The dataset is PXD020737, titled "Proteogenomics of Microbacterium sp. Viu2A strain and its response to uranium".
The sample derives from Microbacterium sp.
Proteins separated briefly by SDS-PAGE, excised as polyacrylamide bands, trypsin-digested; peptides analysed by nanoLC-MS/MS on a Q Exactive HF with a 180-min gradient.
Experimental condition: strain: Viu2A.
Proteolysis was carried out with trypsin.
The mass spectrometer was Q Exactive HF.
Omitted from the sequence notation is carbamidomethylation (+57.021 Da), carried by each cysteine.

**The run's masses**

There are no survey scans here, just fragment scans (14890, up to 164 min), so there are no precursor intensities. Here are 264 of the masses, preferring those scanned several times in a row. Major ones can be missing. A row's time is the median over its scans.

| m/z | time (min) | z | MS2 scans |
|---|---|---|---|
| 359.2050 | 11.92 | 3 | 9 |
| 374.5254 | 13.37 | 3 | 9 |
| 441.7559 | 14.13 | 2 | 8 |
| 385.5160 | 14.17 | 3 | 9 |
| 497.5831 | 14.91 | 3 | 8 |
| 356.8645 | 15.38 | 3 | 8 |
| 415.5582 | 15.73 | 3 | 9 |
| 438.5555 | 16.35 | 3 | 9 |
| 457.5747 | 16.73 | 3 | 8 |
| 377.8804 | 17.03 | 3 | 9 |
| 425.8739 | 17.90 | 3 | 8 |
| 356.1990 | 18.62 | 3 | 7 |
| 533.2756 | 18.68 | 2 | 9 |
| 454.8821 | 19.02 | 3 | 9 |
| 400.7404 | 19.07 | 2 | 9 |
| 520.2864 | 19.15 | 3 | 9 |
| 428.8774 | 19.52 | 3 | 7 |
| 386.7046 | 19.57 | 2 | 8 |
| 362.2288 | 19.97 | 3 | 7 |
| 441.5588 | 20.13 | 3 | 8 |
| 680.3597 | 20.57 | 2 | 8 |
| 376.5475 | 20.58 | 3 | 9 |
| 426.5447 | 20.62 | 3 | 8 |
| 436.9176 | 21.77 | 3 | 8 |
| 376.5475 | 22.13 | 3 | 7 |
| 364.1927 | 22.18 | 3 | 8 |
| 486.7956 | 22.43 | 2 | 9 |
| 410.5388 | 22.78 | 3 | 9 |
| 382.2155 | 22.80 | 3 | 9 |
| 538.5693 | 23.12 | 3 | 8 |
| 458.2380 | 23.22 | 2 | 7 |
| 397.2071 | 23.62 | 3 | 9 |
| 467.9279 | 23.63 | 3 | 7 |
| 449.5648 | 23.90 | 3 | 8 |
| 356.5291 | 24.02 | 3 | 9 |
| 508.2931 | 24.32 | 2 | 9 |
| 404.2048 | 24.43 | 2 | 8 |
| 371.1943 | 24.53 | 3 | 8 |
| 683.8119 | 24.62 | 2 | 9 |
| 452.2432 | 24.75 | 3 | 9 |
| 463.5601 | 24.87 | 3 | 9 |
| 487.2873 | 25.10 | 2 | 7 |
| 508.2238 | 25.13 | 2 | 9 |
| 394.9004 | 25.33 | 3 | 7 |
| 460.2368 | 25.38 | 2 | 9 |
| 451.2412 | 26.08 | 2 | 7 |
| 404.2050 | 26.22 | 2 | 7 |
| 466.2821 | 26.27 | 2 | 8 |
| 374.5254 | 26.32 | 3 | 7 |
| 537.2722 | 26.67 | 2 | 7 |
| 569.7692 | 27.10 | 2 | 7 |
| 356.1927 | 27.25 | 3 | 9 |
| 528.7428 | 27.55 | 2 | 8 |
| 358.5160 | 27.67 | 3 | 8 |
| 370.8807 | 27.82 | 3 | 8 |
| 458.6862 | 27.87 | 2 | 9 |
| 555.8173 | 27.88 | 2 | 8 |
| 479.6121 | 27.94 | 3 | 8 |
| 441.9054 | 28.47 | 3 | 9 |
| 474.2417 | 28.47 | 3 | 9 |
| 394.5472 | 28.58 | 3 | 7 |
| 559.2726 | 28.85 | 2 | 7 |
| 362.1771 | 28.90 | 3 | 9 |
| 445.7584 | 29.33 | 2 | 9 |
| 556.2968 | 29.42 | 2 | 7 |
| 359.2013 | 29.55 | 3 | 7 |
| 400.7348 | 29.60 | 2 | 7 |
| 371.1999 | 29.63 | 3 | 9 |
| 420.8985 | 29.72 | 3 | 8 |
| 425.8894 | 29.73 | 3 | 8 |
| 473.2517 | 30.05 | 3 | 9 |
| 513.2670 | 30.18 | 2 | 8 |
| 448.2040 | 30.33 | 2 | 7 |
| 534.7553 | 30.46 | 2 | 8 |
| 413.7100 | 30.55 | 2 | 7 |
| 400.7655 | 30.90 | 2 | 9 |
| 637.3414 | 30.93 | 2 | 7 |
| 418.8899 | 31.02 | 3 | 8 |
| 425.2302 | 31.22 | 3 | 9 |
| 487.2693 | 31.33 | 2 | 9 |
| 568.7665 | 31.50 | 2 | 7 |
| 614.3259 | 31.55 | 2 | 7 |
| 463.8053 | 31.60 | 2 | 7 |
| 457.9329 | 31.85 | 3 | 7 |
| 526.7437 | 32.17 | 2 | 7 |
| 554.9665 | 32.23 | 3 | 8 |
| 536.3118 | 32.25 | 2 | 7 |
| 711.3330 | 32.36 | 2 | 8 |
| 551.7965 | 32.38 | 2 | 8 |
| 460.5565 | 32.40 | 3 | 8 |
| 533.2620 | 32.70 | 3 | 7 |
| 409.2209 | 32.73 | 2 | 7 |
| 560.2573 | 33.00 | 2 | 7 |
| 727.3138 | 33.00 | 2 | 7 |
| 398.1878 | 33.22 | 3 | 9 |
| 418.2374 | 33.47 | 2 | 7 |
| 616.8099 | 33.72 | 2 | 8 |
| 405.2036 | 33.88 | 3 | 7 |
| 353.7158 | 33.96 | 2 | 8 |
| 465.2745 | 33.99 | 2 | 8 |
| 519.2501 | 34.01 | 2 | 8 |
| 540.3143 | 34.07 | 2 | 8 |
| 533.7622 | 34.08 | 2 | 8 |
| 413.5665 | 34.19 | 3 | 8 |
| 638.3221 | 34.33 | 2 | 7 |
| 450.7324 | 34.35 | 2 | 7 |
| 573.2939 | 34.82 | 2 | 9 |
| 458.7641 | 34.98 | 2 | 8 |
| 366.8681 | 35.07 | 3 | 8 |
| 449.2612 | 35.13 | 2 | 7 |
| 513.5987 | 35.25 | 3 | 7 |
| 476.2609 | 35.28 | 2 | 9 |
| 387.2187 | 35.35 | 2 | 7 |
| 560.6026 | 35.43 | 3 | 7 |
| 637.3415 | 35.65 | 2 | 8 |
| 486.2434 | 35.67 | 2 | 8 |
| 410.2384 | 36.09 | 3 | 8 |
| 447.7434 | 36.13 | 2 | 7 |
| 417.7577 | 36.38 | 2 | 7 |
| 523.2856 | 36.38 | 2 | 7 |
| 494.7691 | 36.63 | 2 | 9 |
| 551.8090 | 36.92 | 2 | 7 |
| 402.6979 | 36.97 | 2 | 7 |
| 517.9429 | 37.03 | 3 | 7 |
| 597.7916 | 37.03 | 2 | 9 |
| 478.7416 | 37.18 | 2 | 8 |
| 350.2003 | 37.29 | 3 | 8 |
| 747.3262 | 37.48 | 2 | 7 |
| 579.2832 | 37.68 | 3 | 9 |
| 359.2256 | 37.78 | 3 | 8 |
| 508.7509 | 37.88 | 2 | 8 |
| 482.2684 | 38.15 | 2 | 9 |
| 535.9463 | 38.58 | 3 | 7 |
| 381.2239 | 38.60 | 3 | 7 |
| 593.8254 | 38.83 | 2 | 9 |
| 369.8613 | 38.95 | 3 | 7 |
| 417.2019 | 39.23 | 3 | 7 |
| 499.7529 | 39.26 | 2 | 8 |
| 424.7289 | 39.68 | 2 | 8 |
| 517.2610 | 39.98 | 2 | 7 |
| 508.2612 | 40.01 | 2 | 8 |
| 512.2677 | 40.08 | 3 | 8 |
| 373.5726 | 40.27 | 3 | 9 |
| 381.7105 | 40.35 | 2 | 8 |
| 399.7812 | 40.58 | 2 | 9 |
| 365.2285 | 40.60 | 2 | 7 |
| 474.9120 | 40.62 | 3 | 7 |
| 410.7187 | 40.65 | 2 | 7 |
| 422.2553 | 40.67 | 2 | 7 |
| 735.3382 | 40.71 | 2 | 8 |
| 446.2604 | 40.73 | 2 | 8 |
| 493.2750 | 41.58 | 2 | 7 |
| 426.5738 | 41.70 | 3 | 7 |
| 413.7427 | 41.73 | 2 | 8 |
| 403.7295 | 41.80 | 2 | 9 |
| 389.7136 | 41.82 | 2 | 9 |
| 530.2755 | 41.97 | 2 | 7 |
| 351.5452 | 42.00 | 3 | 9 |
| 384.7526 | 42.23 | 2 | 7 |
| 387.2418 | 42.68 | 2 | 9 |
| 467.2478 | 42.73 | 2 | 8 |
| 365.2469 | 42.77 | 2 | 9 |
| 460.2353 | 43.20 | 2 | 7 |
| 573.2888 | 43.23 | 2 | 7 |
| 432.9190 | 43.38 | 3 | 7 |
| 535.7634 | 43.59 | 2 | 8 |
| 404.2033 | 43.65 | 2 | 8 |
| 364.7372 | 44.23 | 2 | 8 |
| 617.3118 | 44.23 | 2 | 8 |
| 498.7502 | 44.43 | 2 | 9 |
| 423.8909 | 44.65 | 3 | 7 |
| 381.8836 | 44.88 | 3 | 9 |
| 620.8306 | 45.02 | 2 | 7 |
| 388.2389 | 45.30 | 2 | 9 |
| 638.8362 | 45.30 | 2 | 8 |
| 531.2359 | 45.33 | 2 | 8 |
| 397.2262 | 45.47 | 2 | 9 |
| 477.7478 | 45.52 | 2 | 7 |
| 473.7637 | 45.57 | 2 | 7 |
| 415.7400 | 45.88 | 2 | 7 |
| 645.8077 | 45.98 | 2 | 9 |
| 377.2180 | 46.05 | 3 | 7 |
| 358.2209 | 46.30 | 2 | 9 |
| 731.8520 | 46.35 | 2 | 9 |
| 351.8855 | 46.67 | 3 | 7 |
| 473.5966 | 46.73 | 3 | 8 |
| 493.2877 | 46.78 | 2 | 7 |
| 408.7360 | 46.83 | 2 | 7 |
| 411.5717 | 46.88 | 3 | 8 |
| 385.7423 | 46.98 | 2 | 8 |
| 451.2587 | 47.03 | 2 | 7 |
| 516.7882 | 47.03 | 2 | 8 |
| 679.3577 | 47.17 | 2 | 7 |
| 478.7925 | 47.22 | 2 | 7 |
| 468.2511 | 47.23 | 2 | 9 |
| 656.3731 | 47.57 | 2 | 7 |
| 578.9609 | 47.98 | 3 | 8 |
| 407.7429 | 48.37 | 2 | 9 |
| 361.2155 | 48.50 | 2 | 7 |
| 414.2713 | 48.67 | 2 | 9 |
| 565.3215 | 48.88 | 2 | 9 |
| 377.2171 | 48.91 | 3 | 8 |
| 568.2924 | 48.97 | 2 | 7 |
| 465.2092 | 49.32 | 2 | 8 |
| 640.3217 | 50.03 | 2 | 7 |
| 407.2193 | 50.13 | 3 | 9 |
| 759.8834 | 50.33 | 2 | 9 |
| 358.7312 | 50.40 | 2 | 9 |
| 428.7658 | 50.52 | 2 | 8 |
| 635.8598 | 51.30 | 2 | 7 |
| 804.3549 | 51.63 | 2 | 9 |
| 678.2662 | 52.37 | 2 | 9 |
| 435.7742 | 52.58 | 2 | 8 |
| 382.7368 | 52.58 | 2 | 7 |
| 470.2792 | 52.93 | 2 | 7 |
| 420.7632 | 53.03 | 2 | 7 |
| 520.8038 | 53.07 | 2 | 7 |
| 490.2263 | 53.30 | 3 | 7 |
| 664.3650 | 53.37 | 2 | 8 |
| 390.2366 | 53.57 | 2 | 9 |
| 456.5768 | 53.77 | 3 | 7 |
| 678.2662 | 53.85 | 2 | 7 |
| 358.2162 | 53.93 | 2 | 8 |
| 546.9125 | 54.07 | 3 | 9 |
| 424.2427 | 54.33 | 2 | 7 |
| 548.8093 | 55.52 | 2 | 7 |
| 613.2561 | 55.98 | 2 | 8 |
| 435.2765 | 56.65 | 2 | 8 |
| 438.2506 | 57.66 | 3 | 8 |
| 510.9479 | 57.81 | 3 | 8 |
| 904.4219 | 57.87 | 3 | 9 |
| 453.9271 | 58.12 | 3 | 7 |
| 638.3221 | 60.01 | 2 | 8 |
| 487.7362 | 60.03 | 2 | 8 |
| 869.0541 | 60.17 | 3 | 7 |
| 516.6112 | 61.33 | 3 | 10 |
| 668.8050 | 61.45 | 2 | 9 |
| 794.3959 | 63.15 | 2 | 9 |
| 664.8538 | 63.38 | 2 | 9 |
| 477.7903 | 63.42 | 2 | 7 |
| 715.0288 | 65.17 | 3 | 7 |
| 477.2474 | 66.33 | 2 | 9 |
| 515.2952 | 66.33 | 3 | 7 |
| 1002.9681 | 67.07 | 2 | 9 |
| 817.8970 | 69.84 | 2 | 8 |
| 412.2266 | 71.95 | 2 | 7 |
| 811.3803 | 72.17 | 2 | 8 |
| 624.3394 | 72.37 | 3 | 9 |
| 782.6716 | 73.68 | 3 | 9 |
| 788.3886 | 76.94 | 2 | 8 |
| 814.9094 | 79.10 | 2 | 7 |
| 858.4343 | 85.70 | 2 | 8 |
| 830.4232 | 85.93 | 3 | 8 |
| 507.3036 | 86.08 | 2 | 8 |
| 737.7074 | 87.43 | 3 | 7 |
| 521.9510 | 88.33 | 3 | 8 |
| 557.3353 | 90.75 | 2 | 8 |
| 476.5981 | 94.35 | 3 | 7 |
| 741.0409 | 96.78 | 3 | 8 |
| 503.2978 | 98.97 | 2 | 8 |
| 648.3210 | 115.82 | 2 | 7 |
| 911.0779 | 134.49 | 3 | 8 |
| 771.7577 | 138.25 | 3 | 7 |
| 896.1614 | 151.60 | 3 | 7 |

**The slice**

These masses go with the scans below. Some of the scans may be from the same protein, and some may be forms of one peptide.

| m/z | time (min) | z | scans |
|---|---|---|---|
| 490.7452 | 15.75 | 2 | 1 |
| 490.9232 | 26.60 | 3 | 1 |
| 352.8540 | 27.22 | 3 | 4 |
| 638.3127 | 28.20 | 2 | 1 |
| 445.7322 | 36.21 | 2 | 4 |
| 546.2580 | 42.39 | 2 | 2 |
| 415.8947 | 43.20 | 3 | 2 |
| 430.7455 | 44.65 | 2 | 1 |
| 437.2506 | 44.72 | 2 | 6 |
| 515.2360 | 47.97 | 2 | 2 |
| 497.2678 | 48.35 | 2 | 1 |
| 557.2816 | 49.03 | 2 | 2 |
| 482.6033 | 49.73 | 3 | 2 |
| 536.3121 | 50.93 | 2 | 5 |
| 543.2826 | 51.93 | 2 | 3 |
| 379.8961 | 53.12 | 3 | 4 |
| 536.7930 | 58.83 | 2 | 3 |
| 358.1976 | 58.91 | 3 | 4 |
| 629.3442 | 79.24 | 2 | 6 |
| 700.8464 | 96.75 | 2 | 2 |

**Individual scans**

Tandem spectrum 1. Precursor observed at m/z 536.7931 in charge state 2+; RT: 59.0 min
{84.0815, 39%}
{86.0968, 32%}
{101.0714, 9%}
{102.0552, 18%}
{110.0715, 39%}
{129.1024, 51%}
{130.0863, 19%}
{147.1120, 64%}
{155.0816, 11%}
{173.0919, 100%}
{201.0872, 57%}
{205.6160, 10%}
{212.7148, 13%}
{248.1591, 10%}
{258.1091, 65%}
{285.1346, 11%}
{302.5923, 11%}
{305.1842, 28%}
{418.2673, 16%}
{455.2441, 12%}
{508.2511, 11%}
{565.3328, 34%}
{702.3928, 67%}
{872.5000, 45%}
Interpretation: AEGLHFLGTK
Confidence: 99%
Source protein: Glycine betaine ABC transporter substrate-binding protein (F6W70_16165, A0AAD3WZC9, Microbacterium maritypicum)
Fragment assignments:
mz,ion
147.1120,y1
248.1591,y2
305.1842,y3
418.2673,y4
565.3328,y5
702.3928,y6
872.5000,y8
201.0872,b2
258.1091,b3
508.2511,b5
129.1024,y1-H2O
130.0863,y1-NH3
173.0919,a2
285.1346,int. HF
84.0815,imm K-NH3
86.0968,imm L/I
102.0552,imm E
110.0715,imm H

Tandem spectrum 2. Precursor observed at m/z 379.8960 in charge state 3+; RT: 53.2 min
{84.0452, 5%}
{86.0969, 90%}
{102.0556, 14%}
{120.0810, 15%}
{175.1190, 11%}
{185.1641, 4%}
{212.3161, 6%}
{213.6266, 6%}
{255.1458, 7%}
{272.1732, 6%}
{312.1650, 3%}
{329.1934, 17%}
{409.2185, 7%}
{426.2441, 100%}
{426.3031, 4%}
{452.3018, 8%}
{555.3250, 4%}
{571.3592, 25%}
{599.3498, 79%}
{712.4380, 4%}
Interpretation: RLVTELPGPR
Confidence: 99%
Source protein: 4-aminobutyrate aminotransferase (gabT, A0A4Y4B4Y3, Microbacterium maritypicum)
Fragment assignments:
mz,ion
175.1190,y1
272.1732,y2
329.1934,y3
426.2441,y4
213.6266,y4^2
599.3498,b5
712.4380,b6
255.1458,y2-NH3
312.1650,y3-NH3
409.2185,y4-NH3
452.3018,b4-H2O
571.3592,a5
84.0452,imm E-H2O
86.0969,imm L/I
102.0556,imm E

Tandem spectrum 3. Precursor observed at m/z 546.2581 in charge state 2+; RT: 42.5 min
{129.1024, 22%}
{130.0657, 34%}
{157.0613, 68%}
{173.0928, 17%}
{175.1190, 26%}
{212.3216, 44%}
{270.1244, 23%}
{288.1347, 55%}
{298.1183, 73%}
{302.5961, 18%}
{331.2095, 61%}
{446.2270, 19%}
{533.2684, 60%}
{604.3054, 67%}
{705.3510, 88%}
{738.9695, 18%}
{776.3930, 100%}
Interpretation: EWATASDGVR
Confidence: 99%
Source protein: S9 family peptidase (PWF71_09785, A0AAJ5SJN0, Microbacterium maritypicum)
Fragment assignments:
mz,ion
175.1190,y1
331.2095,y3
533.2684,y5
604.3054,y6
705.3510,y7
776.3930,y8
298.1183,b2-H2O
288.1347,a2
173.0928,int. AT

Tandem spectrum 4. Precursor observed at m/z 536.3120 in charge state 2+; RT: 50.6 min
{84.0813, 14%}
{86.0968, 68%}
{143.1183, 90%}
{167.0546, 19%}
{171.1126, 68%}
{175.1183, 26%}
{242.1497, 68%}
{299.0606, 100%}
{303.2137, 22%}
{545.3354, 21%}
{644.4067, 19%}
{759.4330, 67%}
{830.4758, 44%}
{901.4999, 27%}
Interpretation: GLAADVIEKR
Confidence: 99%
Source protein: ATP-binding cassette domain-containing protein (PWF71_05685, A0AAJ5VDD9, Microbacterium maritypicum)
Fragment assignments:
mz,ion
175.1183,y1
303.2137,y2
545.3354,y4
644.4067,y5
759.4330,y6
830.4758,y7
901.4999,y8
171.1126,b2
242.1497,b3
143.1183,a2
84.0813,imm K-NH3
86.0968,imm L/I

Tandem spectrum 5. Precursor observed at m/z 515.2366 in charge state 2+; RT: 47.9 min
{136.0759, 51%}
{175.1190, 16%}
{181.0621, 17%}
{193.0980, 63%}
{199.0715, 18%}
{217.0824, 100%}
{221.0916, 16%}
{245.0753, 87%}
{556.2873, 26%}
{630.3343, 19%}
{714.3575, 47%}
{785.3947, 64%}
Interpretation: DEAGTFAYR
Confidence: 99%
Source protein: D-inositol 3-phosphate glycosyltransferase (MLI01_27640, A0A4Y4BAN0, Microbacterium maritypicum)
Fragment assignments:
mz,ion
175.1190,y1
556.2873,y4
714.3575,y6
785.3947,y7
245.0753,b2
217.0824,a2
136.0759,imm Y

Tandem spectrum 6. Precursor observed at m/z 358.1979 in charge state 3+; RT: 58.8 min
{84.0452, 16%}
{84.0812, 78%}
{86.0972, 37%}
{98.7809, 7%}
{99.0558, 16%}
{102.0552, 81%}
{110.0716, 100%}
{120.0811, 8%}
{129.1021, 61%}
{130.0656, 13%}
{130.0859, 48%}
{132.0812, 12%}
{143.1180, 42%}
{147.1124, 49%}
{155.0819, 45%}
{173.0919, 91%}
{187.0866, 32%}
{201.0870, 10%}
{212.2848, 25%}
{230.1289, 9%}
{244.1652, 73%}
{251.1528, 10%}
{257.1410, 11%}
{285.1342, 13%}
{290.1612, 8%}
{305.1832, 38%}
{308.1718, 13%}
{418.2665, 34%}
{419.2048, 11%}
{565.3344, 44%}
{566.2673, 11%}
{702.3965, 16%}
The same neutral mass as scan 1, at another charge and at about the same time. Shared peaks include scan 1's b2, y1, y3, y4, y5 and y6.
Interpretation: AEGLHFLGTK
Confidence: 99%
Source protein: Glycine betaine ABC transporter substrate-binding protein (F6W70_16165, A0AAD3WZC9, Microbacterium maritypicum)
Fragment assignments:
mz,ion
147.1124,y1
305.1832,y3
418.2665,y4
565.3344,y5
702.3965,y6
201.0870,b2
129.1021,y1-H2O
130.0859,y1-NH3
173.0919,a2
251.1528,int. LH
257.1410,int. HF-CO
285.1342,int. HF
308.1718,int. GLH
84.0452,imm E-H2O
84.0812,imm K-NH3
86.0972,imm L/I
102.0552,imm E
110.0716,imm H
120.0811,imm F

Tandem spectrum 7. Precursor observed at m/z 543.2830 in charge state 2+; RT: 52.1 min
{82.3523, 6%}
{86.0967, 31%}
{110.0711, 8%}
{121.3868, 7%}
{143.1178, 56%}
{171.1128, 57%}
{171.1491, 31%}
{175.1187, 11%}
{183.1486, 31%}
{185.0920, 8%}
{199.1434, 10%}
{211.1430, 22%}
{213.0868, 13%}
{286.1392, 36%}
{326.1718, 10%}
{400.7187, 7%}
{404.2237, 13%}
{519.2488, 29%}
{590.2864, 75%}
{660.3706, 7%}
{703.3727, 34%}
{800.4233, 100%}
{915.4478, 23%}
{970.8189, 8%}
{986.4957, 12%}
Interpretation: VADPLADAASR
Confidence: 99%
Source protein: Polyprenyl synthetase family protein (F6W70_02825, A0AAD3X3J1, Microbacterium maritypicum)
Fragment assignments:
mz,ion
175.1187,y1
404.2237,y4
519.2488,y5
590.2864,y6
703.3727,y7
800.4233,y8
400.7187,y8^2
915.4478,y9
986.4957,y10
171.1128,b2
286.1392,b3
143.1178,a2
183.1486,int. PL-CO
185.0920,int. DP-CO
211.1430,int. PL
213.0868,int. DP
326.1718,int. DPL
86.0967,imm L/I

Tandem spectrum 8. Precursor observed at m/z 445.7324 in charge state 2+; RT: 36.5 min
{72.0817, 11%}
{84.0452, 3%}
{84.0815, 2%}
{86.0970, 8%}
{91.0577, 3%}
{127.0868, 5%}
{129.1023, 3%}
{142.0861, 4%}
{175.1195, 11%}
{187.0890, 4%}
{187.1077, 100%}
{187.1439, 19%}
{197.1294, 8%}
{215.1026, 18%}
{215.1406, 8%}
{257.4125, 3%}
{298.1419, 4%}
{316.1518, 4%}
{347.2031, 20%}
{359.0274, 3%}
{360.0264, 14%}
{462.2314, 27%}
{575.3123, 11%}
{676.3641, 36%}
Interpretation: DVTLDTAR
Confidence: 99%
Source protein: ATP synthase subunit delta (atpH, A0AAD3ZZS2, Microbacterium maritypicum)
Fragment assignments:
mz,ion
175.1195,y1
347.2031,y3
462.2314,y4
575.3123,y5
676.3641,y6
215.1026,b2
316.1518,b3
298.1419,b3-H2O
187.1077,a2
187.1439,int. TL-CO
197.1294,int. TL-H2O
215.1406,int. TL
72.0817,imm V
86.0970,imm L/I

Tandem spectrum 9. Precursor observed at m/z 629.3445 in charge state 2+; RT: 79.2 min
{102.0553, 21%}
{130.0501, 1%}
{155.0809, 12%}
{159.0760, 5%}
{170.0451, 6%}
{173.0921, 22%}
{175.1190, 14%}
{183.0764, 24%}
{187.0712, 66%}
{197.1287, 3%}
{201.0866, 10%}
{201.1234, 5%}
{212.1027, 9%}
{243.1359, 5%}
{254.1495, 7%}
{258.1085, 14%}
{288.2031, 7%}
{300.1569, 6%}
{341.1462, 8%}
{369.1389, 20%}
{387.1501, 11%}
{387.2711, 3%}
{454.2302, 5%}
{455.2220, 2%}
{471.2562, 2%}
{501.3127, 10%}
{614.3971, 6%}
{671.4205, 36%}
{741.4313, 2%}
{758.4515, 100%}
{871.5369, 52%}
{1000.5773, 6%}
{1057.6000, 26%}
Interpretation: EAGEISGLNVLR
Confidence: 99%
Source protein: Molecular chaperone DnaK (dnaK, A0ACD4B5A9, Microbacterium maritypicum)
Fragment assignments:
mz,ion
175.1190,y1
288.2031,y2
387.2711,y3
501.3127,y4
614.3971,y5
671.4205,y6
758.4515,y7
871.5369,y8
1000.5773,y9
1057.6000,y10
201.0866,b2
258.1085,b3
387.1501,b4
741.4313,y7-NH3
183.0764,b2-H2O
369.1389,b4-H2O
102.0553,a1
173.0921,a2
159.0760,int. GE-CO
187.0712,int. GE
201.1234,int. IS
243.1359,int. EI
300.1569,int. GEI

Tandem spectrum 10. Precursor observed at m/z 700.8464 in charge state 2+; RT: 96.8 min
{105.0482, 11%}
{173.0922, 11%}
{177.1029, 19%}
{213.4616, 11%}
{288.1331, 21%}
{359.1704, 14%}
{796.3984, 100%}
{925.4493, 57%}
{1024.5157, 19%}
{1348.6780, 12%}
Interpretation: GFTAVEPYDFVR
Confidence: 90%
Source protein: Sugar phosphate isomerase/epimerase (PWF71_12085, A0AAJ5SKD1, Microbacterium maritypicum)
Fragment assignments:
mz,ion
796.3984,y6
925.4493,y7
1024.5157,y8
288.1331,b3-H2O
359.1704,b4-H2O
177.1029,a2
173.0922,int. TA

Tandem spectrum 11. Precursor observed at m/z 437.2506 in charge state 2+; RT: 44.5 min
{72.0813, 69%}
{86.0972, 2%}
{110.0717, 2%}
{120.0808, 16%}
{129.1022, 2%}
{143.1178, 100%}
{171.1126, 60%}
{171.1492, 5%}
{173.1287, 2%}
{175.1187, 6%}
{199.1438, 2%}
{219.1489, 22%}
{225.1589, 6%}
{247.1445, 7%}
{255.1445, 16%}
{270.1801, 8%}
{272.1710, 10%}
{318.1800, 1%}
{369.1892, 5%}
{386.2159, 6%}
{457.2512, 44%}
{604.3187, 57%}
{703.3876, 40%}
Interpretation: no confident match

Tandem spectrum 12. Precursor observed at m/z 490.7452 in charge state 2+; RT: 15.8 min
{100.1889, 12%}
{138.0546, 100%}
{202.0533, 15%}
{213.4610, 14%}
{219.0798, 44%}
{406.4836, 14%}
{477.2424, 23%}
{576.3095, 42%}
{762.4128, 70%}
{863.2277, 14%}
Interpretation: AM(+15.99)SVVSSQR
Confidence: 90%
Source protein: ATP synthase subunit delta (atpH, A0AAD3ZZS2, Microbacterium maritypicum)
Fragment assignments:
mz,ion
477.2424,y4
576.3095,y5
762.4128,y7
219.0798,b2

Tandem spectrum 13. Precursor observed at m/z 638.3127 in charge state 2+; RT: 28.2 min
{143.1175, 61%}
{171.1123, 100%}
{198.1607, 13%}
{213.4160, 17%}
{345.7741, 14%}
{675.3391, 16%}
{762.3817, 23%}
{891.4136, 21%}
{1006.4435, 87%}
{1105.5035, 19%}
Interpretation: VAVDESATQAER
Confidence: 90%
Source protein: Uncharacterized protein (PWF71_00950, A0AAJ5VBQ4, Microbacterium maritypicum)
Fragment assignments:
mz,ion
675.3391,y6
762.3817,y7
891.4136,y8
1006.4435,y9
1105.5035,y10
171.1123,b2
143.1175,a2

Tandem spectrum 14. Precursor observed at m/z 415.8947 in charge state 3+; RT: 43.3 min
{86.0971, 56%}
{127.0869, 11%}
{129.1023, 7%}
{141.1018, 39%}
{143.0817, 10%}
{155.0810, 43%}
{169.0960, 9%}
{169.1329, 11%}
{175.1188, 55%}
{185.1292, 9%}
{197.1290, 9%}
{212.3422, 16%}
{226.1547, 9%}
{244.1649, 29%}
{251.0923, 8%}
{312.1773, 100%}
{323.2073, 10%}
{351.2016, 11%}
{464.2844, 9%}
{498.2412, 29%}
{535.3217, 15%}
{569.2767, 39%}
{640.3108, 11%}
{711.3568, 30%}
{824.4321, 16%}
Interpretation: APGPVLAAAADHR
Confidence: 99%
Source protein: N-acetylglucosamine-6-phosphate deacetylase (nagA, A0AAD3ZYK9, Microbacterium maritypicum)
Fragment assignments:
mz,ion
175.1188,y1
312.1773,y2
498.2412,y4
569.2767,y5
640.3108,y6
711.3568,y7
824.4321,y8
169.0960,b2
535.3217,b6
141.1018,a2
127.0869,int. PG-CO
143.0817,int. AA
155.0810,int. PG
169.1329,int. PV-CO
185.1292,int. LA
197.1290,int. PV
351.2016,int. PGPV
464.2844,int. PGPVL
86.0971,imm L/I

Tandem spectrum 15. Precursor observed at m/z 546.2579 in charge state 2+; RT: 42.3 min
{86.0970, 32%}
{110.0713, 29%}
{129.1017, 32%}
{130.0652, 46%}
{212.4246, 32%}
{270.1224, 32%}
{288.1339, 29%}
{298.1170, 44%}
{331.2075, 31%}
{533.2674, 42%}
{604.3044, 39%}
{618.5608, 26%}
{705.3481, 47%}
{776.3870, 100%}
The same precursor as scan 3 and at about the same time. Recurring here: that scan's y3, y5, y6, y7 and y8.
Interpretation: EWATASDGVR
Confidence: 99%
Source protein: S9 family peptidase (PWF71_09785, A0AAJ5SJN0, Microbacterium maritypicum)
Fragment assignments:
mz,ion
331.2075,y3
533.2674,y5
604.3044,y6
705.3481,y7
776.3870,y8
298.1170,b2-H2O
288.1339,a2

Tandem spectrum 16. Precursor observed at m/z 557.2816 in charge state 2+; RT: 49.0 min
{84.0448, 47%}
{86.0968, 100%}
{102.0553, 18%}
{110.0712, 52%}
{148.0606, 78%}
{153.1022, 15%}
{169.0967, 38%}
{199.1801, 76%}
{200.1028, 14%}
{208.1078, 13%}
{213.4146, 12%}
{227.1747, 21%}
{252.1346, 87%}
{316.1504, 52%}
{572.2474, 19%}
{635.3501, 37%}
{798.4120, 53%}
Interpretation: LLAAHEYPAE
Confidence: 90%
Source protein: Flavodoxin (MLI01_06350, A0A4Y4B5J9, Microbacterium maritypicum)
Fragment assignments:
mz,ion
148.0606,y1
316.1504,y3
227.1747,b2
635.3501,b6
798.4120,b7
199.1801,a2
169.0967,int. PA
84.0448,imm E-H2O
86.0968,imm L/I
102.0553,imm E
110.0712,imm H

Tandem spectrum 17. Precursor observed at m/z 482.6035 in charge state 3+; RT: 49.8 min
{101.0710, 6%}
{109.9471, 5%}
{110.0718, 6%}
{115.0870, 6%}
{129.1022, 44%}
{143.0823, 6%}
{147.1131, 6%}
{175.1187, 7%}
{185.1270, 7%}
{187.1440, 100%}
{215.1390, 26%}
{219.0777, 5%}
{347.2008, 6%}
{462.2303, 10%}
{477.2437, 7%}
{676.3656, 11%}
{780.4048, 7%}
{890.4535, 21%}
Relative to scan 8, this peptide measures about 555.34 Da heavier. The peaks in common include that scan's y1, y3, y4 and y6.
Interpretation: TLAAAKDVTLDTAR
Confidence: 90%
Source protein: ATP synthase subunit delta (atpH, A0AAD3ZZS2, Microbacterium maritypicum)
Fragment assignments:
mz,ion
175.1187,y1
347.2008,y3
462.2303,y4
676.3656,y6
890.4535,y8
215.1390,b2
187.1440,a2
115.0870,int. AA-CO
143.0823,int. AA
185.1270,int. LA

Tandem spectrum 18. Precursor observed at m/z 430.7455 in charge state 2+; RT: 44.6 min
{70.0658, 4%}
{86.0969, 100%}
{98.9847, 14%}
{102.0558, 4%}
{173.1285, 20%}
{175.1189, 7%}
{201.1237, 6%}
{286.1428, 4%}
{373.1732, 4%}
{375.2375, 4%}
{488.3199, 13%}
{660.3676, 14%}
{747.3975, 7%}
Interpretation: LSGDIISR
Confidence: 99%
Source protein: UDP-galactopyranose mutase (glf, A0AAD3ZZF5, Microbacterium maritypicum)
Fragment assignments:
mz,ion
175.1189,y1
375.2375,y3
488.3199,y4
660.3676,y6
747.3975,y7
201.1237,b2
373.1732,b4
173.1285,a2
286.1428,int. GDI
86.0969,imm L/I

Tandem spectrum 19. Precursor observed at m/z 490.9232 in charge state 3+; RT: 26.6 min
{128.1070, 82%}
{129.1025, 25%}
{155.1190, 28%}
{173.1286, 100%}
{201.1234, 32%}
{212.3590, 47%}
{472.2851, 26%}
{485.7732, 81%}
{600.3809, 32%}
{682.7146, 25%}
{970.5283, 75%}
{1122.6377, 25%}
Interpretation: VTGQDPGTDKSLPR
Confidence: 90%
Source protein: non-specific serine/threonine protein kinase (MLI01_10980, A0A4Y4B8J4, Microbacterium maritypicum)
Fragment assignments:
mz,ion
472.2851,y4
600.3809,y5
970.5283,y9
485.7732,y9^2
201.1234,b2
173.1286,a2

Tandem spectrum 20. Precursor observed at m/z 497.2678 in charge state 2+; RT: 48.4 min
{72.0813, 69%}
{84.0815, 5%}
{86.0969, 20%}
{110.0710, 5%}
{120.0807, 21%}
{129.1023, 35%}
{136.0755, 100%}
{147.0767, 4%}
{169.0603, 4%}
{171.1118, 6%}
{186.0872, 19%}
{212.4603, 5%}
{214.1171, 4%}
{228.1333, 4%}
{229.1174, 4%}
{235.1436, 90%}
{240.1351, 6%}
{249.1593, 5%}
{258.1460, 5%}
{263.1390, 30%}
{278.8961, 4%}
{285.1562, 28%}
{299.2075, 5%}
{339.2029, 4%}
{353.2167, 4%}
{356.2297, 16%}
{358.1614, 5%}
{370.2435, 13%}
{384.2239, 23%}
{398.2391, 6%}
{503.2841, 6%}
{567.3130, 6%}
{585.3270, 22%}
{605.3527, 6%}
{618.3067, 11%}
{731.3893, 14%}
Interpretation: VYLDEKVAG
Confidence: 99%
Source protein: Sugar phosphate isomerase/epimerase (PWF71_12085, A0AAJ5SKD1, Microbacterium maritypicum)
Fragment assignments:
mz,ion
147.0767,y2
503.2841,y5
618.3067,y6
731.3893,y7
263.1390,b2
228.1333,y3-H2O
356.2297,y4-H2O
235.1436,a2
171.1118,int. VA
229.1174,int. LD
240.1351,int. EK-H2O
258.1460,int. EK
299.2075,int. KVA
358.1614,int. LDE
72.0813,imm V
84.0815,imm K-NH3
86.0969,imm L/I
136.0755,imm Y

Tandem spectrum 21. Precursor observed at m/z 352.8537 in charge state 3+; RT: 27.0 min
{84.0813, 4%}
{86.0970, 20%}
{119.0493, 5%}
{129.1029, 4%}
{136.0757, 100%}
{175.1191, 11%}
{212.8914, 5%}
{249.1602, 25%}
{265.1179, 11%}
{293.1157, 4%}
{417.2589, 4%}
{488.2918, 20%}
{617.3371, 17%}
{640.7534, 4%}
Interpretation: YLYEAGGKR
Confidence: 99%
Source protein: Polyprenyl synthetase family protein (F6W70_02825, A0AAD3X3J1, Microbacterium maritypicum)
Fragment assignments:
mz,ion
175.1191,y1
417.2589,y4
488.2918,y5
617.3371,y6
249.1602,a2
265.1179,int. YE-CO
293.1157,int. YE
84.0813,imm K-NH3
86.0970,imm L/I
136.0757,imm Y

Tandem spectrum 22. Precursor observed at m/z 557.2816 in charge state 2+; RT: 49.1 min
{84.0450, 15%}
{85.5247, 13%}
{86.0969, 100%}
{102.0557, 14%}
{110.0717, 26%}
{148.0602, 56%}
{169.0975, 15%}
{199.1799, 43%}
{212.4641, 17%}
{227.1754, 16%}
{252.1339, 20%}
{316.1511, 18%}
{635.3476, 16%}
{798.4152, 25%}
Same precursor as scan 16 and at about the same time. Shared peaks include that scan's b2, b6, b7, y1 and y3.
Interpretation: LLAAHEYPAE
Confidence: 90%
Source protein: Flavodoxin (MLI01_06350, A0A4Y4B5J9, Microbacterium maritypicum)
Fragment assignments:
mz,ion
148.0602,y1
316.1511,y3
227.1754,b2
635.3476,b6
798.4152,b7
199.1799,a2
169.0975,int. PA
84.0450,imm E-H2O
86.0969,imm L/I
102.0557,imm E
110.0717,imm H

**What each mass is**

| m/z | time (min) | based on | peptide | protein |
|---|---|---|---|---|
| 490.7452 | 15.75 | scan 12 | AM(+15.99)SVVSSQR | atpH |
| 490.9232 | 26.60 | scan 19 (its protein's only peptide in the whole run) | VTGQDPGTDKSLPR | non-specific serine/threonine protein kinase (A0A4Y4B8J4) (rests on one peptide) |
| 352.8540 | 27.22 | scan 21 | YLYEAGGKR | Polyprenyl synthetase family protein (A0AAD3X3J1) |
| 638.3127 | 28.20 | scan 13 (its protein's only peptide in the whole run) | VAVDESATQAER | Uncharacterized protein (A0AAJ5VBQ4) (rests on one peptide) |
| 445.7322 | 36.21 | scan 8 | DVTLDTAR | atpH |
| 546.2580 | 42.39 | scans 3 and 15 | EWATASDGVR | S9 family peptidase (A0AAJ5SJN0) |
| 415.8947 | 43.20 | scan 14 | APGPVLAAAADHR | nagA |
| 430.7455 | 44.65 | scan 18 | LSGDIISR | glf |
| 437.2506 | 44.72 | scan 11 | unknown | - |
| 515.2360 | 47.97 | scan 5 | DEAGTFAYR | D-inositol 3-phosphate glycosyltransferase (A0A4Y4BAN0) |
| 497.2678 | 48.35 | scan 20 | VYLDEKVAG | Sugar phosphate isomerase/epimerase (A0AAJ5SKD1) |
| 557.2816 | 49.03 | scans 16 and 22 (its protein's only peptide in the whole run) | LLAAHEYPAE | Flavodoxin (A0A4Y4B5J9) (rests on one peptide) |
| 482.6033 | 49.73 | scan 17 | TLAAAKDVTLDTAR | atpH |
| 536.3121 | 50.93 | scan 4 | GLAADVIEKR | ATP-binding cassette domain-containing protein (A0AAJ5VDD9) |
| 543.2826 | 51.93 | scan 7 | VADPLADAASR | Polyprenyl synthetase family protein (A0AAD3X3J1) |
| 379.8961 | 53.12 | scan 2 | RLVTELPGPR | gabT |
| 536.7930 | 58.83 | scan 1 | AEGLHFLGTK | Glycine betaine ABC transporter substrate-binding protein (A0AAD3WZC9) |
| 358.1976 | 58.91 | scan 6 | AEGLHFLGTK | Glycine betaine ABC transporter substrate-binding protein (A0AAD3WZC9) |
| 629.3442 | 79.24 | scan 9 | EAGEISGLNVLR | dnaK |
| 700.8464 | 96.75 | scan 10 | GFTAVEPYDFVR | Sugar phosphate isomerase/epimerase (A0AAJ5SKD1) |

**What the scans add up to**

- Scans 7 and 21: 2 peptides of Polyprenyl synthetase family protein (F6W70_02825, A0AAD3X3J1, Microbacterium maritypicum). These scans cover residues 52-71 of its 353 residues.
- Scans 8, 12 and 17: 3 peptides of ATP synthase subunit delta (atpH, A0AAD3ZZS2, Microbacterium maritypicum). These scans cover residues 15-28 and 182-190 of its 263 residues.
- Scans 10 and 20: 2 peptides of Sugar phosphate isomerase/epimerase (PWF71_12085, A0AAJ5SKD1, Microbacterium maritypicum). These scans cover residues 31-42 and 260-268 of its 268 residues.